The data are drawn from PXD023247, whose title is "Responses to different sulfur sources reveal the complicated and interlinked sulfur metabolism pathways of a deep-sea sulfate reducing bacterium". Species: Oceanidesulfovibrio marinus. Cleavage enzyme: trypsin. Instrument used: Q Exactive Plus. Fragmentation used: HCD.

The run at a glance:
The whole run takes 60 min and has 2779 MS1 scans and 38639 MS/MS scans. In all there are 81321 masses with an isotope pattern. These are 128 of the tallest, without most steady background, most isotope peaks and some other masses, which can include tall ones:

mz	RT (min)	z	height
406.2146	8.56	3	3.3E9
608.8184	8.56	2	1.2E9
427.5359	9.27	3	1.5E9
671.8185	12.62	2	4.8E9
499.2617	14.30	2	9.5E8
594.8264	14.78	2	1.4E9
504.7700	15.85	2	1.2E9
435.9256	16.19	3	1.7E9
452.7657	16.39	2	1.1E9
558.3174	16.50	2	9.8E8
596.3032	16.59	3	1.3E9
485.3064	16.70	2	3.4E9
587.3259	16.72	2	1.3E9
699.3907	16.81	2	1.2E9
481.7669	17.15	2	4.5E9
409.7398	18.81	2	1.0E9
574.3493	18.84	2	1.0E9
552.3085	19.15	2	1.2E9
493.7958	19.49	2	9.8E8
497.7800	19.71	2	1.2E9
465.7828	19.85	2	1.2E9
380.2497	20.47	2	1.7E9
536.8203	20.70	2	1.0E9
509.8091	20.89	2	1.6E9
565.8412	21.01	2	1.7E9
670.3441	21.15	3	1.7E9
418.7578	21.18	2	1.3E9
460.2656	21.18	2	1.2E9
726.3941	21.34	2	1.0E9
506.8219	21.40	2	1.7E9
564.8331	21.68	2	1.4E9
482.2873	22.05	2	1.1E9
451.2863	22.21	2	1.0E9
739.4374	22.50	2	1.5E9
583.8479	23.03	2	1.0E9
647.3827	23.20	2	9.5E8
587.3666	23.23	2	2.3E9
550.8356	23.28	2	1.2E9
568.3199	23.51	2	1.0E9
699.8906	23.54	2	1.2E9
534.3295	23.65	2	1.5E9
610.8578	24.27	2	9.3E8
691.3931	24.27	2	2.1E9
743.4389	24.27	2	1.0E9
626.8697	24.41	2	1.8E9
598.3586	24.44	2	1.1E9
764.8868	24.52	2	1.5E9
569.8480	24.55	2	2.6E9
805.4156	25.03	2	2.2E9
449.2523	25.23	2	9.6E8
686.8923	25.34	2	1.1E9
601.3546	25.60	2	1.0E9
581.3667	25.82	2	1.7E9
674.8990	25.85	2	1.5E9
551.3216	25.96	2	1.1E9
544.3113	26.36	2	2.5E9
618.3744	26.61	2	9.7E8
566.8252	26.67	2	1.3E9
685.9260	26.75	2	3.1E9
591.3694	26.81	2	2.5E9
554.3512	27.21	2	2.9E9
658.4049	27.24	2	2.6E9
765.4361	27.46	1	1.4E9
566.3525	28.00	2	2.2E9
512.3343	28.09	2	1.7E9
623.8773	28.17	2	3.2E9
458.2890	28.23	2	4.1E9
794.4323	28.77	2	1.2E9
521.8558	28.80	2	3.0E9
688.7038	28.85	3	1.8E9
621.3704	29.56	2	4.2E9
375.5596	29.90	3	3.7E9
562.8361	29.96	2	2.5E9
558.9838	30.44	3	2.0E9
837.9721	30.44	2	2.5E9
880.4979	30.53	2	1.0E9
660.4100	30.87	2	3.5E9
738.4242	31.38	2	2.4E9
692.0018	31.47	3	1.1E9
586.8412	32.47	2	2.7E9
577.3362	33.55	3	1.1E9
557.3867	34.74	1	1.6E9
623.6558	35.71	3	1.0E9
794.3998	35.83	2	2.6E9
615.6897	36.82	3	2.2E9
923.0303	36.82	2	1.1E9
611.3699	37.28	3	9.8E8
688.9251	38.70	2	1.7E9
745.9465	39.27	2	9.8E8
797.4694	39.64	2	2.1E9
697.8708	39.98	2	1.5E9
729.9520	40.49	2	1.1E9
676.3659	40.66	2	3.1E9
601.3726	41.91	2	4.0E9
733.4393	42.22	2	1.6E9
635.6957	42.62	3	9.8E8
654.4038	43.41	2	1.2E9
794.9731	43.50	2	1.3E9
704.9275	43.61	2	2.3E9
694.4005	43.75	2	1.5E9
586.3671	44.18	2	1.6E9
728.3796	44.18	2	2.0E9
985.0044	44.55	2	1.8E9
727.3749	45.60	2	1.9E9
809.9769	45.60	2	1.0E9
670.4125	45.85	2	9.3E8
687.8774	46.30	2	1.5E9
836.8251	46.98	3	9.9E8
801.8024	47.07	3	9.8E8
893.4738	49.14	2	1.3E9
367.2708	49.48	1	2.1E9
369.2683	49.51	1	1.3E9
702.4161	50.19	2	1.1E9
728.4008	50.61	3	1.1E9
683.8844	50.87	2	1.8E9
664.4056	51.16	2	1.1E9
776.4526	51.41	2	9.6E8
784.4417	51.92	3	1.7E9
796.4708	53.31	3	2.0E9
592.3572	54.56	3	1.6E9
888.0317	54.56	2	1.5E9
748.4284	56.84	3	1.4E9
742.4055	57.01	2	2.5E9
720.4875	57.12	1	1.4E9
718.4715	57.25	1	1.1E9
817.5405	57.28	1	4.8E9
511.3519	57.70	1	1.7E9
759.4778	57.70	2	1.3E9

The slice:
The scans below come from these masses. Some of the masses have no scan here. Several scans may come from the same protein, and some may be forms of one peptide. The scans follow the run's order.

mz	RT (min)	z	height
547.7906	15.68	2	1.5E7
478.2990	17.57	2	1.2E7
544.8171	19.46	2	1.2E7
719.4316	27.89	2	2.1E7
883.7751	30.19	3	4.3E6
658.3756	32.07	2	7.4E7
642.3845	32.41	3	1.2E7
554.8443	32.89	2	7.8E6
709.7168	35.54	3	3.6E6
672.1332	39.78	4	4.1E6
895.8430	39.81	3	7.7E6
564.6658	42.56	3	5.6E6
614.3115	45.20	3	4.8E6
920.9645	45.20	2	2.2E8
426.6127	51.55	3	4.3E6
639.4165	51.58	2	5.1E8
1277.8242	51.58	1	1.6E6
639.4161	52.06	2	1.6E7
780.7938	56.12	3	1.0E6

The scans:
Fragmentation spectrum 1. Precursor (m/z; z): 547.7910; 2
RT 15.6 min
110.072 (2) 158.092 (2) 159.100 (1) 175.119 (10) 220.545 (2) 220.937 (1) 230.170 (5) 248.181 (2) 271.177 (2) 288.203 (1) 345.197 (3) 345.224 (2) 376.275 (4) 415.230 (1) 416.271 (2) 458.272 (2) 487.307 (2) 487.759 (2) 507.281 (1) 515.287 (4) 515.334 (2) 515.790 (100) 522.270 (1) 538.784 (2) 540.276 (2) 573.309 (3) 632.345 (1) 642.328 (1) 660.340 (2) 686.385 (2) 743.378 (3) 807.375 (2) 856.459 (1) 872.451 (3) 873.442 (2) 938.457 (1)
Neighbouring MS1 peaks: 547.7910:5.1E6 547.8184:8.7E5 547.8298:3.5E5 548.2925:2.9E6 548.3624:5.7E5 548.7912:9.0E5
Explained peaks:
158.092 → y1-NH3
175.119 → y1
230.170 → intact tag
271.177 → y2-NH3
288.203 → y2
345.197 → b1
416.271 → a2
458.272 → y4-CH4SO
515.790 → precursor-CH4SO++
522.270 → y4
538.784 → precursor-H2O++
573.309 → b3
632.345 → a4
642.328 → b4-H2O
660.340 → b4
686.385 → y6-CH4SO
743.378 → b5-CH4SO
807.375 → b5
856.459 → b6-CH4SO
Peptide call: [+229.1629]-DVESM[+15.9949]IR
Confidence: high
From: ATP-dependent protease ATPase subunit HslU (hslU, A0A6P1ZLK7)

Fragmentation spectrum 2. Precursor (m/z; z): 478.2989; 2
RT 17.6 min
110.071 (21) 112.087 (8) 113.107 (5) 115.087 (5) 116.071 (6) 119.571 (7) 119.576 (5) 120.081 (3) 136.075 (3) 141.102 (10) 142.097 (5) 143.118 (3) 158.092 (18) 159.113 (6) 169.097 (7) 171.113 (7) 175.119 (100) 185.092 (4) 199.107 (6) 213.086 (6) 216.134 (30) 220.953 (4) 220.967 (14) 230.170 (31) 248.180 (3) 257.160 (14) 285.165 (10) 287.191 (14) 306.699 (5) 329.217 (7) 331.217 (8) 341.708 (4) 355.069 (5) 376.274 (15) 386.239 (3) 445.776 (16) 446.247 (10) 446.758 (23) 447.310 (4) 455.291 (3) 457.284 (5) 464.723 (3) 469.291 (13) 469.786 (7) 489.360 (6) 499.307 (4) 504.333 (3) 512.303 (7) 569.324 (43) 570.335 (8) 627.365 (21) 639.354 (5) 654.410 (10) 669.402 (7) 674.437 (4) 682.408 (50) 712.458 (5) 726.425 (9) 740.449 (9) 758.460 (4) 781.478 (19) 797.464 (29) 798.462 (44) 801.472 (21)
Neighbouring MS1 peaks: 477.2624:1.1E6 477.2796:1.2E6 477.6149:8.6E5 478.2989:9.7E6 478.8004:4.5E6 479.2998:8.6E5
Explained peaks:
112.087 → immonium R-NH3
158.092 → y1-NH3
175.119 → y1
230.170 → intact tag
257.160 → y2-NH3
287.191 → b1
469.291 → precursor-H2O++
469.786 → precursor-NH3++
512.303 → b3
569.324 → b4
654.410 → a5
669.402 → y6
682.408 → b5
781.478 → b6
Peptide call: [+229.1629]-GPQGLVR
Confidence: low
From: YbbR-like domain-containing protein (E8L03_06285, A0ABX6NE08), if the peptide is right

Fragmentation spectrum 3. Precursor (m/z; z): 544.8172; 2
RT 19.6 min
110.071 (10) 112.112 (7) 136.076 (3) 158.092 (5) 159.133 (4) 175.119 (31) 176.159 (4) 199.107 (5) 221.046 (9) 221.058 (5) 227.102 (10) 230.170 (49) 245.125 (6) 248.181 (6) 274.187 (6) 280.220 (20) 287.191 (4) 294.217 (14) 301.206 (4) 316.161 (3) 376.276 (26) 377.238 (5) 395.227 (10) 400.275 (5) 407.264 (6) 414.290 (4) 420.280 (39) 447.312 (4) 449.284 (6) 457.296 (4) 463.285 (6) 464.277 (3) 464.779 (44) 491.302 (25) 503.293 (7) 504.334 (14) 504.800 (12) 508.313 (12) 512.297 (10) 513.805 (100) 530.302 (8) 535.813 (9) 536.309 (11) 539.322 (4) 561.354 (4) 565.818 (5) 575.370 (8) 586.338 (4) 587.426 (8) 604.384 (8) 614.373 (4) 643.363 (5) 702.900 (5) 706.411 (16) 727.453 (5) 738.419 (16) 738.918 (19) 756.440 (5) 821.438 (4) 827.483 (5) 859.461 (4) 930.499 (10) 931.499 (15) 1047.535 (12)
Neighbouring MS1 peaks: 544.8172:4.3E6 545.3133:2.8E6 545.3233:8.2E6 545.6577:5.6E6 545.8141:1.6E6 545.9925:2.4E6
Explained peaks:
158.092 → y1-NH3
175.119 → y1
230.170 → intact tag
245.125 → y2-NH3
287.191 → b1
316.161 → y3-NH3
400.275 → b2
457.296 → b3
503.293 → y5
535.813 → precursor-H2O++
586.338 → b4
643.363 → b5
756.440 → b6
827.483 → b7
Peptide call: [+229.1629]-GIGEGIASR
Confidence: fairly high
From: SDR family oxidoreductase (DQK91_05295, A0A6P1ZL74)
Probably mixed in: [+229.1629]-K[+229.1629]PEDMAGAK[+229.1629], 3+, precursor 545.32. Ions: y1 376.276, y2 447.312, y3 504.334, y4 575.370, y5 706.411, y6 821.438, y8 1047.535

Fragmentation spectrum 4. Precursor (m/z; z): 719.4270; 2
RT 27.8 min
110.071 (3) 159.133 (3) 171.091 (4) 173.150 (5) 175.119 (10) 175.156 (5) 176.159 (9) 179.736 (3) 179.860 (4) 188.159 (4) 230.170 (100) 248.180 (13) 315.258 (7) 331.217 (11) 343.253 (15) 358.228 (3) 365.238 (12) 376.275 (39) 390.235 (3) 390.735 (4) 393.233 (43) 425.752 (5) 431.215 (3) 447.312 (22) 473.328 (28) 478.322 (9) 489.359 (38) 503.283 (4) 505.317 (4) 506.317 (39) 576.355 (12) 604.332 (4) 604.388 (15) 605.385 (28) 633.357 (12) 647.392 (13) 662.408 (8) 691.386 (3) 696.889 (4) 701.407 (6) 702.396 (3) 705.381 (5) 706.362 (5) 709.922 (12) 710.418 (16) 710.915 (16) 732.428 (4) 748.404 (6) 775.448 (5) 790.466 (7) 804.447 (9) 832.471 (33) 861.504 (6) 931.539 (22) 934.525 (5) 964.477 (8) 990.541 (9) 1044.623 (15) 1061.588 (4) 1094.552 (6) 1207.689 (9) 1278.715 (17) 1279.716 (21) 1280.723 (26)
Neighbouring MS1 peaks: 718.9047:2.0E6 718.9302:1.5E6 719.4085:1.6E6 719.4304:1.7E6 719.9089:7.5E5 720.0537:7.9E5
Explained peaks:
230.170 → intact tag
365.238 → a1
376.275 → y1
393.233 → b1
447.312 → y2
478.322 → a2
506.317 → b2
576.355 → y3
605.385 → b3
647.392 → y4
662.408 → b4
709.922 → precursor-H2O++
710.418 → precursor-NH3++
710.915 → precursor-NH3++ 13C
775.448 → y5
790.466 → b5
832.471 → y6
861.504 → b6
931.539 → y7
990.541 → b7
1044.623 → y8
1061.588 → b8
Peptide call: [+229.1629]-YIVGQAEAK[+229.1629] as its M+1 isotope
Confidence: fairly high
From: ATP-dependent protease ATPase subunit HslU (hslU, A0A6P1ZLK7)

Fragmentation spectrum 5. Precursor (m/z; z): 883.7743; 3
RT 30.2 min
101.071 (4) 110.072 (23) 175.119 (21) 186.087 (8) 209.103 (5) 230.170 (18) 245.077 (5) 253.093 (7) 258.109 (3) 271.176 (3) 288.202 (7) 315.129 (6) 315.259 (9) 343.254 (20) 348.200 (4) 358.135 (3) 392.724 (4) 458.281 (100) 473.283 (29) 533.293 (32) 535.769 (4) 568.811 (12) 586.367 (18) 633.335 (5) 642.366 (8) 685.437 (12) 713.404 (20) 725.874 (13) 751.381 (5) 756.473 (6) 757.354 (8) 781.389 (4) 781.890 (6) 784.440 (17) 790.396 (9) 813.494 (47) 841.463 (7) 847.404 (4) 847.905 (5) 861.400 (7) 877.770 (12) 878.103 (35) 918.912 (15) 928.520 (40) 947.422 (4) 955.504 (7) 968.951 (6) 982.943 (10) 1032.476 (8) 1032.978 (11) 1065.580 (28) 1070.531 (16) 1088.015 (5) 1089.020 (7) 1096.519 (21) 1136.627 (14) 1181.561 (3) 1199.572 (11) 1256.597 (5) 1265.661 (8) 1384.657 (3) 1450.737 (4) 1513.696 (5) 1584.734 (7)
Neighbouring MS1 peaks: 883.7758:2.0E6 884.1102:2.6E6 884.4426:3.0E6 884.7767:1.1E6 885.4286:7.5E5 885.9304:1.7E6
Explained peaks:
101.071 → immonium Q
110.072 → immonium H
175.119 → y1
186.087 → internal GQ
209.103 → internal AH
230.170 → intact tag
245.077 → internal DE
253.093 → internal HD
258.109 → internal QE
271.176 → y2-NH3
288.202 → y2
315.129 → internal EGQ
315.259 → a1
343.254 → b1
358.135 → internal AGND
458.281 → b2
473.283 → y4
533.293 → y10++
568.811 → y11++
586.367 → y5
633.335 → y12++
642.366 → b4
685.437 → y6
713.404 → b5
725.874 → y14++
756.473 → y7
781.389 → y15-H2O++
781.890 → y15-H2O++ 13C
784.440 → b6
790.396 → y15++
813.494 → y8
841.463 → b7
847.905 → y16++
861.400 → b15++
877.770 → precursor-H2O+++
878.103 → precursor-NH3+++
918.912 → b16++
928.520 → y9
947.422 → b17++
955.504 → b8
968.951 → y19++
982.943 → b18++
1032.476 → b19++
1032.978 → b19++ 13C
1065.580 → y10
1070.531 → b9
1088.015 → y22-NH3++
1089.020 → b20++
1096.519 → y22++
1136.627 → y11
1181.561 → b22++
1199.572 → b10
1256.597 → b11
1265.661 → y12
1384.657 → b12
1450.737 → y14
1513.696 → b13
1584.734 → b14
Peptide call: [+229.1629]-IDPSAAGNDEGQEAHDGAVIGQLR
Confidence: high
From: Type I-C CRISPR-associated protein Cas8c/Csd1 (cas8c, A0ABX6NI11)

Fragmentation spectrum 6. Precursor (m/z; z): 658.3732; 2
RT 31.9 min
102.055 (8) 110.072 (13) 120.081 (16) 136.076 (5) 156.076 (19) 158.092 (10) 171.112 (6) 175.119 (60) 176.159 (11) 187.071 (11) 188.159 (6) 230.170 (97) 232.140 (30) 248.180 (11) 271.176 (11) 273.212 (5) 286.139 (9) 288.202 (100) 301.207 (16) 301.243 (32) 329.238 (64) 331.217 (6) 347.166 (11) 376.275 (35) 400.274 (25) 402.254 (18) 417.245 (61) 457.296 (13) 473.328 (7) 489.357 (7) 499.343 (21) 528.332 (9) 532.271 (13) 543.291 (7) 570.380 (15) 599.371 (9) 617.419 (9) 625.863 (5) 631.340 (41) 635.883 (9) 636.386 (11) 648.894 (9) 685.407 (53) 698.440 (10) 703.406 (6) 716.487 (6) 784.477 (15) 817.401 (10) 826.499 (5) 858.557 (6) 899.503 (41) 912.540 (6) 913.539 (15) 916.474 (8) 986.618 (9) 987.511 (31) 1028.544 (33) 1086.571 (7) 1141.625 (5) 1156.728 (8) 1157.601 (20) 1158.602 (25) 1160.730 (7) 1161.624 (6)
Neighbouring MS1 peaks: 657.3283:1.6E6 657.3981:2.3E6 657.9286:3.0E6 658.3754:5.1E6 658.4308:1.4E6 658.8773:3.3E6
Explained peaks:
102.055 → immonium E
158.092 → y1-NH3
171.112 → internal AV
175.119 → y1
187.071 → internal AD
230.170 → intact tag
271.176 → y2-NH3
286.139 → internal VAD
288.202 → y2
301.243 → a1
329.238 → b1
400.274 → b2
417.245 → y3
499.343 → b3
532.271 → y4
570.380 → b4
631.340 → y5
685.407 → b5
784.477 → b6
817.401 → y7
899.503 → b7
916.474 → y8
987.511 → y9
1028.544 → b8
1141.625 → b9
Peptide call: [+229.1629]-VAVADVDEIR
Confidence: high
From: SDR family oxidoreductase (DQK91_05295, A0A6P1ZL74)
Probably mixed in: [+229.1629]-VQAAVQLK[+229.1629], 2+, precursor 657.93. Ions: y1 376.275, b2 457.296, y2 489.357, b3 528.332, b4 599.371, y3 617.419, b5 698.440, y4 716.487, b6 826.499, y6 858.557, y7 986.618

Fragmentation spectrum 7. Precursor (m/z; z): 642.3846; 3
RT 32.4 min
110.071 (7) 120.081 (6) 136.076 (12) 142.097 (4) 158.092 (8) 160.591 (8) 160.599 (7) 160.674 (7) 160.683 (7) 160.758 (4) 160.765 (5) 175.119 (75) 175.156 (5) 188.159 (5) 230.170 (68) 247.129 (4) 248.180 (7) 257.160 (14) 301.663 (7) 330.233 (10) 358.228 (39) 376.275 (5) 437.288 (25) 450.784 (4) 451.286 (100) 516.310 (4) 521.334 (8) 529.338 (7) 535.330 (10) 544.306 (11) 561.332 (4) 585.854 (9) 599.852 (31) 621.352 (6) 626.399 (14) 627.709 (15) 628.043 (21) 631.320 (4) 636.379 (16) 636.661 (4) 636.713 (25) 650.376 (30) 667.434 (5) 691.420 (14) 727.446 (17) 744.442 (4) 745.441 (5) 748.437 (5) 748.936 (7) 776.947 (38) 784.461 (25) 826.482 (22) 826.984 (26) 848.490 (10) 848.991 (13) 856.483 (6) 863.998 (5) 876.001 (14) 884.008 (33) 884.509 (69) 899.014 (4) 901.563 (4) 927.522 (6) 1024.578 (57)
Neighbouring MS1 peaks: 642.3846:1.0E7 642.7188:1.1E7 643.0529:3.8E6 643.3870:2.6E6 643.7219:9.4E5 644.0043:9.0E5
Explained peaks:
158.092 → y1-NH3
175.119 → y1
230.170 → intact tag
257.160 → y2-NH3
330.233 → a1
358.228 → b1
451.286 → b3++
516.310 → a2
535.330 → b5++
544.306 → b2
599.852 → b6++
626.399 → y6
636.379 → precursor-H2O+++
636.713 → precursor-NH3+++
650.376 → b7++
691.420 → y11++
727.446 → y7
748.437 → b9++
748.936 → b9++ 13C
776.947 → b10++
784.461 → y12++
826.482 → b11++
826.984 → b11++ 13C
856.483 → y8
901.563 → b3
927.522 → y9
1024.578 → y10
Peptide call: [+229.1629]-QWK[+229.1629]PAETPVGVVR
Confidence: high
From: Precorrin-3B C(17)-methyltransferase (cobJ, A0ABX6NGY0)

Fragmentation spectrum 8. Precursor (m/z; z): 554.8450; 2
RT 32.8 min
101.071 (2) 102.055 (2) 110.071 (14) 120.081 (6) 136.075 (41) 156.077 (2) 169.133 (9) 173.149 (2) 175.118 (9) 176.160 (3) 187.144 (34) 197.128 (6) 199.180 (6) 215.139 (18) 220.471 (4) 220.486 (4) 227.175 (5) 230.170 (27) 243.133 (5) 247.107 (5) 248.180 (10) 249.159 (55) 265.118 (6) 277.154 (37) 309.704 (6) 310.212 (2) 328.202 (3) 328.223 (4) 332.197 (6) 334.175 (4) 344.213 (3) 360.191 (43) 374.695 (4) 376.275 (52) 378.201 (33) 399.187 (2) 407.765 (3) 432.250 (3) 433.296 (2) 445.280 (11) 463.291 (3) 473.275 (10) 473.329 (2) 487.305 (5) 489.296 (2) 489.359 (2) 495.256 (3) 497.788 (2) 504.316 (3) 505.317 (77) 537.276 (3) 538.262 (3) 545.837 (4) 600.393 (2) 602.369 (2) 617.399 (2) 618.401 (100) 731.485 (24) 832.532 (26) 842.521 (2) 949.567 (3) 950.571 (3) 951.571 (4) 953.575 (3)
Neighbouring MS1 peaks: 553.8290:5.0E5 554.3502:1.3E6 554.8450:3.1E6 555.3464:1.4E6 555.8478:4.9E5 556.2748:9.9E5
Explained peaks:
102.055 → immonium E
136.075 → immonium Y
187.144 → internal TI-CO
197.128 → internal TI-H2O
199.180 → internal II-CO
215.139 → internal TI
227.175 → internal II
230.170 → intact tag
243.133 → internal IE
247.107 → internal YT-H2O
249.159 → a2
265.118 → internal YT
277.154 → b2
310.212 → internal TII-H2O
328.223 → internal TII
360.191 → b3-H2O
376.275 → y1
378.201 → b3
407.765 → y5-H2O++
473.275 → b4-H2O
487.305 → y2-H2O
489.296 → y6-H2O++
505.317 → y2
545.837 → precursor-H2O++
600.393 → y3-H2O
618.401 → y3
731.485 → y4
832.532 → y5
Peptide call: LYTIIEK[+229.1629]
Confidence: high
From: ATP-dependent protease ATPase subunit HslU (hslU, A0A6P1ZLK7)

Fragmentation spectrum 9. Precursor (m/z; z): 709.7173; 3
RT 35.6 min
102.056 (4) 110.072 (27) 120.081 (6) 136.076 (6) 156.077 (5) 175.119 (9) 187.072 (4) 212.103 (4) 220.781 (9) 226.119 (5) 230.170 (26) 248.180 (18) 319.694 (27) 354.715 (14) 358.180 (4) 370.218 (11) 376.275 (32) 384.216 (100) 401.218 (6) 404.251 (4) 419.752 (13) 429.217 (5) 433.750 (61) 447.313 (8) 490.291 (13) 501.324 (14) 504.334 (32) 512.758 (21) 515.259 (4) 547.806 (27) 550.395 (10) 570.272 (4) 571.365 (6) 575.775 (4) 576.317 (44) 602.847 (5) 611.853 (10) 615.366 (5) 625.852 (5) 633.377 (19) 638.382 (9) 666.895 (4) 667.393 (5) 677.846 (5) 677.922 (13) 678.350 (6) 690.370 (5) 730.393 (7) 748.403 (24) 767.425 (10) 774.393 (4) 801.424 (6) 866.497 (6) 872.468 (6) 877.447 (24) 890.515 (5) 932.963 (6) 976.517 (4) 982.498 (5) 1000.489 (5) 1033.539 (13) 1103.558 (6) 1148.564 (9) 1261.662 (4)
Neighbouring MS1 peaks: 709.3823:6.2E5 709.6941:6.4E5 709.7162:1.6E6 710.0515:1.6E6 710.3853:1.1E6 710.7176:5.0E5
Explained peaks:
102.056 → immonium E
110.072 → immonium H
187.072 → internal EG
230.170 → intact tag
319.694 → b4++
376.275 → y1
384.216 → b5++
433.750 → b6++
447.313 → y2
490.291 → b7++
501.324 → b3
504.334 → y3
547.806 → b8++
576.317 → b9++
615.366 → y4-H2O
625.852 → b10++
633.377 → y4
638.382 → b4
690.370 → b11++
730.393 → y5-H2O
748.403 → y5
767.425 → b5
866.497 → b6
877.447 → y6
976.517 → y7
1033.539 → y8
1148.564 → y9
Peptide call: [+229.1629]-SLAHEVLDGVEDEGAK[+229.1629]
Confidence: high
From: Type I-C CRISPR-associated protein Cas8c/Csd1 (cas8c, A0ABX6NI11)

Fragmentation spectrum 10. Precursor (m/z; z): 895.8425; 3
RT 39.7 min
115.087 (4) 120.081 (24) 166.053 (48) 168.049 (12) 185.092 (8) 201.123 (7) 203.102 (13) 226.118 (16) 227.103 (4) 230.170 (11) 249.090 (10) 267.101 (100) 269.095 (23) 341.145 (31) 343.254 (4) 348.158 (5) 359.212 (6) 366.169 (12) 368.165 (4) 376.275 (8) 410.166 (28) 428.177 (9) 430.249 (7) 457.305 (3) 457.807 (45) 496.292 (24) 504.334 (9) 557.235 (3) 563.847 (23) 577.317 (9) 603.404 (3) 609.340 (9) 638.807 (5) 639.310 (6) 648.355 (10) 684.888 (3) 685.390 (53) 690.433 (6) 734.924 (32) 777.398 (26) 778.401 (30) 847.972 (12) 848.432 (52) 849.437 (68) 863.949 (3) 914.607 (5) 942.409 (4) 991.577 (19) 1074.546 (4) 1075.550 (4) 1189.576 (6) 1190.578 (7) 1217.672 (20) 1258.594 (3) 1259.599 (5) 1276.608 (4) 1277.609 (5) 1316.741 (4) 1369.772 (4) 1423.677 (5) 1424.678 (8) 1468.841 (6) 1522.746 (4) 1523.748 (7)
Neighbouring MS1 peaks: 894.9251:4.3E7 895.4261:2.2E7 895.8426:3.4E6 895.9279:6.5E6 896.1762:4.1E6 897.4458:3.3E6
Explained peaks:
120.081 → immonium F
230.170 → intact tag
341.145 → internal PDQ
343.254 → b1
376.275 → y1
457.807 → b4++
496.292 → y7++
504.334 → y2
563.847 → b6++
603.404 → y3
609.340 → y9++
685.390 → b8++
690.433 → y4
734.924 → b9++
847.972 → b11++
914.607 → b4
991.577 → y7
1217.672 → y9
1316.741 → y10
1369.772 → b8
1468.841 → b9
Peptide call: [+229.1629]-LVK[+229.1629]DPDQDVPEPGFSVQK[+229.1629]
Confidence: high
From: Type I-C CRISPR-associated protein Cas8c/Csd1 (cas8c, A0ABX6NI11)

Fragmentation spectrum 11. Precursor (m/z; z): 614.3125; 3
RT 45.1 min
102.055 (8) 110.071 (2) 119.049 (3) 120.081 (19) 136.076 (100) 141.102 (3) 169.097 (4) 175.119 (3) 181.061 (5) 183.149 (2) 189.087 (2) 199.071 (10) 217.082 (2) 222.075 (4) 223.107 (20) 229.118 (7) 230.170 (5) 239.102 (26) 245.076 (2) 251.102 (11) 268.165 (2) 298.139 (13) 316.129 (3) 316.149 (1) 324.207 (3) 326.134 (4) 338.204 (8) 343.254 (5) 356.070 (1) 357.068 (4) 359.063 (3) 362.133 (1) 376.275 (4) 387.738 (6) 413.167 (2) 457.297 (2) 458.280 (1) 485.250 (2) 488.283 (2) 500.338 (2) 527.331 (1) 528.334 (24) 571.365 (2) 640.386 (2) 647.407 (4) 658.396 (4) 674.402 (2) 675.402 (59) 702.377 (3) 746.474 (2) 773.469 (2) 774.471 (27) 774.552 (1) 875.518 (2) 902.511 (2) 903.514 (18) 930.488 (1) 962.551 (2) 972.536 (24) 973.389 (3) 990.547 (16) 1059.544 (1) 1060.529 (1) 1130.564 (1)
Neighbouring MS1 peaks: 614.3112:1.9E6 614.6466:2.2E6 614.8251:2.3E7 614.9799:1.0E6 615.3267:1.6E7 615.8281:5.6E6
Explained peaks:
102.055 → immonium E
120.081 → immonium F
136.076 → immonium Y
175.119 → y1
230.170 → intact tag
458.280 → b2
485.250 → y3
571.365 → b3
640.386 → b4-H2O
658.396 → b4
973.389 → y7
Peptide call: [+229.1629]-VELSPLDEEDFYR
Confidence: fairly high
From: ATP-dependent protease ATPase subunit HslU (hslU, A0A6P1ZLK7)

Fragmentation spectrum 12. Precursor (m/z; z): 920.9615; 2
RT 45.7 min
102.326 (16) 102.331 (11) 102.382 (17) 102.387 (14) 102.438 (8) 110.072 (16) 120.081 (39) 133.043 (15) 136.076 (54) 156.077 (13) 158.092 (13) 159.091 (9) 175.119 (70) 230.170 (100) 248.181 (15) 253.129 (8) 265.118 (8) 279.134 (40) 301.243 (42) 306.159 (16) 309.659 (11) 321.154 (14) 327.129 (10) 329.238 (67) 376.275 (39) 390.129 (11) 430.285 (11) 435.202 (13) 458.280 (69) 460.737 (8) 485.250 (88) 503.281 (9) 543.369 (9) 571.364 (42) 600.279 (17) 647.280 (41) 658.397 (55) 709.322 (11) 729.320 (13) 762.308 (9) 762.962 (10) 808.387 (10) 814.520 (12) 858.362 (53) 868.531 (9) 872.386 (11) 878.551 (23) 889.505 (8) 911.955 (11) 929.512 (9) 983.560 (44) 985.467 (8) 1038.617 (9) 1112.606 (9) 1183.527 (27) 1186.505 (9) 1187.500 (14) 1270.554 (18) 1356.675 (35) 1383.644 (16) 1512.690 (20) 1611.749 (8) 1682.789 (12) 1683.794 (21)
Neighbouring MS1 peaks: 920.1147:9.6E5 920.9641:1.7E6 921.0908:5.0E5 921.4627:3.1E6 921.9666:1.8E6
Same neutral mass as scan 11, at another charge. The peaks in common include that scan's b2, b3, b4, y1 and y3.
Explained peaks:
120.081 → immonium F
136.076 → immonium Y
158.092 → y1-NH3
175.119 → y1
230.170 → intact tag
301.243 → a1
321.154 → y2-NH3
329.238 → b1
430.285 → a2
458.280 → b2
485.250 → y3
543.369 → a3
571.364 → b3
600.279 → y4
658.397 → b4
729.320 → y5
858.362 → y6
868.531 → b6
911.955 → precursor-H2O++
983.560 → b7
1112.606 → b8
1183.527 → y9
1270.554 → y10
1356.675 → b10
1383.644 → y11
1512.690 → y12
Peptide call: [+229.1629]-VELSPLDEEDFYR
Confidence: high
From: ATP-dependent protease ATPase subunit HslU (hslU, A0A6P1ZLK7)

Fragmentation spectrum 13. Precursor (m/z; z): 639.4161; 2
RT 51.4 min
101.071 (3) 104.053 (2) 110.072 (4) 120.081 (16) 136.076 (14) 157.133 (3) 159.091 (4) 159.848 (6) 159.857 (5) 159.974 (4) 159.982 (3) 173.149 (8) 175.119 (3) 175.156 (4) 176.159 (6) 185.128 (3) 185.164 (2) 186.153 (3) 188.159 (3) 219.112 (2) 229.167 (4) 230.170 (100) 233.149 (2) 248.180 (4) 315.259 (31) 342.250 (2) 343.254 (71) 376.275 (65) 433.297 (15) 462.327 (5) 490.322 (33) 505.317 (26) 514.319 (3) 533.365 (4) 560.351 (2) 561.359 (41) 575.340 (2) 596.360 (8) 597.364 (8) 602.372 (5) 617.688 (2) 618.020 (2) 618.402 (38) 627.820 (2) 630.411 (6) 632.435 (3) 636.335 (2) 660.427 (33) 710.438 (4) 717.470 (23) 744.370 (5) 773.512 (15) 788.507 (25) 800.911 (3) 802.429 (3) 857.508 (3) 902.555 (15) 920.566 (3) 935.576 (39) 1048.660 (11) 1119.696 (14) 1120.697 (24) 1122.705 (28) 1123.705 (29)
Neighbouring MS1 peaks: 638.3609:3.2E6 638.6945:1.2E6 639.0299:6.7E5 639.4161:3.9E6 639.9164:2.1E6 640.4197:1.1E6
Explained peaks:
120.081 → immonium F
219.112 → internal FA
230.170 → intact tag
315.259 → a1
343.254 → b1
376.275 → y1
462.327 → a2
490.322 → b2
505.317 → y2
533.365 → a3
561.359 → b3
618.402 → y3
630.411 → precursor-H2O++
632.435 → a4
660.427 → b4
717.470 → y4
773.512 → b5
788.507 → y5
902.555 → b6
935.576 → y6
Peptide call: [+229.1629]-LFAVLEK[+229.1629]
Confidence: high
From: Type I-C CRISPR-associated protein Cas8c/Csd1 (cas8c, A0ABX6NI11)

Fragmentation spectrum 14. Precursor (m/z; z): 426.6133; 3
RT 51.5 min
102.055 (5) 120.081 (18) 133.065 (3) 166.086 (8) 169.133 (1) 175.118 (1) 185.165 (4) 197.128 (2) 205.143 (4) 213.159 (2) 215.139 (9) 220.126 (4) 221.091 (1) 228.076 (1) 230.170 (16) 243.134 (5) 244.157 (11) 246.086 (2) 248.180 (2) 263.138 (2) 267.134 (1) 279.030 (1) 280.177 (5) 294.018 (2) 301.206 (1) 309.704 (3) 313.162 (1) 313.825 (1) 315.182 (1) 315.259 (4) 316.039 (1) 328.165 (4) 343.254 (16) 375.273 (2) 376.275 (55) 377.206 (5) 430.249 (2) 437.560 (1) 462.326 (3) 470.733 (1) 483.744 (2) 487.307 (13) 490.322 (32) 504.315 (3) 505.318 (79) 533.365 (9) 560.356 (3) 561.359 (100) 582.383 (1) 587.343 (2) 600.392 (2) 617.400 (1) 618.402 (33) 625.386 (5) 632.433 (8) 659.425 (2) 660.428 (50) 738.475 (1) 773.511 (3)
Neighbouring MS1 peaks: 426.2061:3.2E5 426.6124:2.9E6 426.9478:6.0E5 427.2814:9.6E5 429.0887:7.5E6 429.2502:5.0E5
The same neutral mass as scan 13, at another charge and at about the same time. Recurring here: that scan's b1, b2, b3, b4, b5, y1, y2 and y3.
Explained peaks:
102.055 → immonium E
120.081 → immonium F
185.165 → internal VL-CO
213.159 → internal VL
215.139 → internal LE-CO
230.170 → intact tag
243.134 → internal LE
244.157 → y2-H2O++
309.704 → y3++
315.259 → a1
343.254 → b1
376.275 → y1
462.326 → a2
487.307 → y2-H2O
490.322 → b2
505.318 → y2
533.365 → a3
561.359 → b3
600.392 → y3-H2O
618.402 → y3
632.433 → a4
660.428 → b4
773.511 → b5
Peptide call: [+229.1629]-LFAVLEK[+229.1629]
Confidence: high
From: Type I-C CRISPR-associated protein Cas8c/Csd1 (cas8c, A0ABX6NI11)

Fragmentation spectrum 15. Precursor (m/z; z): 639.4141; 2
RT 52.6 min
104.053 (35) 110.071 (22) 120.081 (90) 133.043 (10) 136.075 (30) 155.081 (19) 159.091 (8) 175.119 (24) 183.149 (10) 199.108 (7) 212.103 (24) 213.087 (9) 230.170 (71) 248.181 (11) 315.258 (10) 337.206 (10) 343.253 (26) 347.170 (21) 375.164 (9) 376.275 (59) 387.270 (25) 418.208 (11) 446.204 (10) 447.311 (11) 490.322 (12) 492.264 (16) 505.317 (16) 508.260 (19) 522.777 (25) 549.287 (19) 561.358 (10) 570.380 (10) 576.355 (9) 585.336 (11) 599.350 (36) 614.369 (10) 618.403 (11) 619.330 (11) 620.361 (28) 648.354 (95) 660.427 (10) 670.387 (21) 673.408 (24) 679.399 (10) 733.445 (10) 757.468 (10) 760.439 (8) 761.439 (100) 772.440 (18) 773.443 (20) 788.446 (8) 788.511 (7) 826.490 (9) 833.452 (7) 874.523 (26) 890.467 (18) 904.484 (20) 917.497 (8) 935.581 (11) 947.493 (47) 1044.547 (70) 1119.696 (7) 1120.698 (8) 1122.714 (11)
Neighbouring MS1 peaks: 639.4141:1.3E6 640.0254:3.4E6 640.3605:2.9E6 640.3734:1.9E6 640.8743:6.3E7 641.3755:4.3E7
The same precursor as scan 13. The peaks in common include that scan's b2, b3, b4, y1, y2, y3, y5 and y6.
Explained peaks:
120.081 → immonium F
230.170 → intact tag
315.258 → a1
343.253 → b1
376.275 → y1
490.322 → b2
505.317 → y2
561.358 → b3
618.403 → y3
660.427 → b4
788.511 → y5
935.581 → y6
Peptide call: [+229.1629]-LFAVLEK[+229.1629]
Confidence: high
From: Type I-C CRISPR-associated protein Cas8c/Csd1 (cas8c, A0ABX6NI11)

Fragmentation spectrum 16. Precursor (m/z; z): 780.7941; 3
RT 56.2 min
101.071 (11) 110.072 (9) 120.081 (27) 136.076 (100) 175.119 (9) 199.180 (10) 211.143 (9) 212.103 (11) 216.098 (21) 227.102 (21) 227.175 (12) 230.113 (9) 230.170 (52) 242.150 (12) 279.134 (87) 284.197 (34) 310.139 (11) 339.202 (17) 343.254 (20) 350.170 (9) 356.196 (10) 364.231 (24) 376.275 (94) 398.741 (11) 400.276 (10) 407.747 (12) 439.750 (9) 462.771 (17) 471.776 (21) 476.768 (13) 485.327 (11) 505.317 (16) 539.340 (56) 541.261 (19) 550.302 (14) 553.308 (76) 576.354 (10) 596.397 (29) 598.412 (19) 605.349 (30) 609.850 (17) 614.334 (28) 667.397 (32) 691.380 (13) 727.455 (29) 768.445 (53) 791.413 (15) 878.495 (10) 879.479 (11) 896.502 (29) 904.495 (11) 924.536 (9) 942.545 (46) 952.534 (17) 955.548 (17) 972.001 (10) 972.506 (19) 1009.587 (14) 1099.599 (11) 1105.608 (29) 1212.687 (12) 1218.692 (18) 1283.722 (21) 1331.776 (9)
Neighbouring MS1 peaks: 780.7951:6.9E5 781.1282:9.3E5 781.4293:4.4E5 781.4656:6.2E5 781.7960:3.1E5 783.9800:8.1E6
Explained peaks:
101.071 → immonium Q
136.076 → immonium Y
199.180 → internal LL-CO
212.103 → internal QT-H2O
216.098 → internal SQ
227.175 → internal LL
230.113 → internal QT
230.170 → intact tag
242.150 → internal LQ
343.254 → b1
376.275 → y1
439.750 → y5-H2O++
485.327 → b3
539.340 → y2
598.412 → b4
667.397 → y3
727.455 → b5
768.445 → y4
878.495 → y5-H2O
879.479 → y5-NH3
896.502 → y5
924.536 → b7-H2O
942.545 → b7
1009.587 → y6
1105.608 → b8
1218.692 → b9
1331.776 → b10
Peptide call: [+229.1629]-LAALESQYLLLQTQYK[+229.1629]
Confidence: high
From: Uncharacterized protein (DQK91_18470, A0A6P1ZF89)

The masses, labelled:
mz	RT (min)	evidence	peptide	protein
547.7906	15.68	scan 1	[+229.1629]-DVESM[+15.9949]IR	hslU
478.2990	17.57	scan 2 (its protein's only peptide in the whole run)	[+229.1629]-GPQGLVR (only a guess)	YbbR-like domain-containing protein (A0ABX6NE08), if the peptide is right (rests on one peptide)
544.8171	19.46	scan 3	[+229.1629]-GIGEGIASR	SDR family oxidoreductase (A0A6P1ZL74)
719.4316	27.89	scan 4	[+229.1629]-YIVGQAEAK[+229.1629] as its M+1 isotope	hslU
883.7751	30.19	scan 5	[+229.1629]-IDPSAAGNDEGQEAHDGAVIGQLR	cas8c
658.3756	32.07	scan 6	[+229.1629]-VAVADVDEIR	SDR family oxidoreductase (A0A6P1ZL74)
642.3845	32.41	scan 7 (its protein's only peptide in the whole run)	[+229.1629]-QWK[+229.1629]PAETPVGVVR	cobJ (rests on one peptide)
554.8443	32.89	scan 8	LYTIIEK[+229.1629]	hslU
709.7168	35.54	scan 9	[+229.1629]-SLAHEVLDGVEDEGAK[+229.1629]	cas8c
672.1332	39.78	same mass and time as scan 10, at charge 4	[+229.1629]-LVK[+229.1629]DPDQDVPEPGFSVQK[+229.1629]	cas8c
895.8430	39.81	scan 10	[+229.1629]-LVK[+229.1629]DPDQDVPEPGFSVQK[+229.1629]	cas8c
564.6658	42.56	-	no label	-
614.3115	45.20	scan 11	[+229.1629]-VELSPLDEEDFYR	hslU
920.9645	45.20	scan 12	[+229.1629]-VELSPLDEEDFYR	hslU
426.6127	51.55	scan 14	[+229.1629]-LFAVLEK[+229.1629]	cas8c
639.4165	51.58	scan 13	[+229.1629]-LFAVLEK[+229.1629]	cas8c
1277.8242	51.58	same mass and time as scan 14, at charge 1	[+229.1629]-LFAVLEK[+229.1629]	cas8c
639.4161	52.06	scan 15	[+229.1629]-LFAVLEK[+229.1629]	cas8c
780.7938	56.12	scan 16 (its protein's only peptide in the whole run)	[+229.1629]-LAALESQYLLLQTQYK[+229.1629]	Uncharacterized protein (A0A6P1ZF89) (rests on one peptide)

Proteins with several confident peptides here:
- Scans 1, 4, 8, 11 and 12: 4 peptides of ATP-dependent protease ATPase subunit HslU (hslU, A0A6P1ZLK7). These scans cover residues 18-26, 97-103, 366-378 and 431-437 of its 479 residues.
- Scans 3 and 6: 2 peptides of SDR family oxidoreductase (DQK91_05295, A0A6P1ZL74). These scans cover residues 18-26 and 34-43 of its 250 residues.
- Scans 5, 9, 10, 13, 14 and 15: 4 peptides of Type I-C CRISPR-associated protein Cas8c/Csd1 (cas8c, A0ABX6NI11). These scans cover residues 13-30, 118-133, 301-324 and 511-517 of its 623 residues.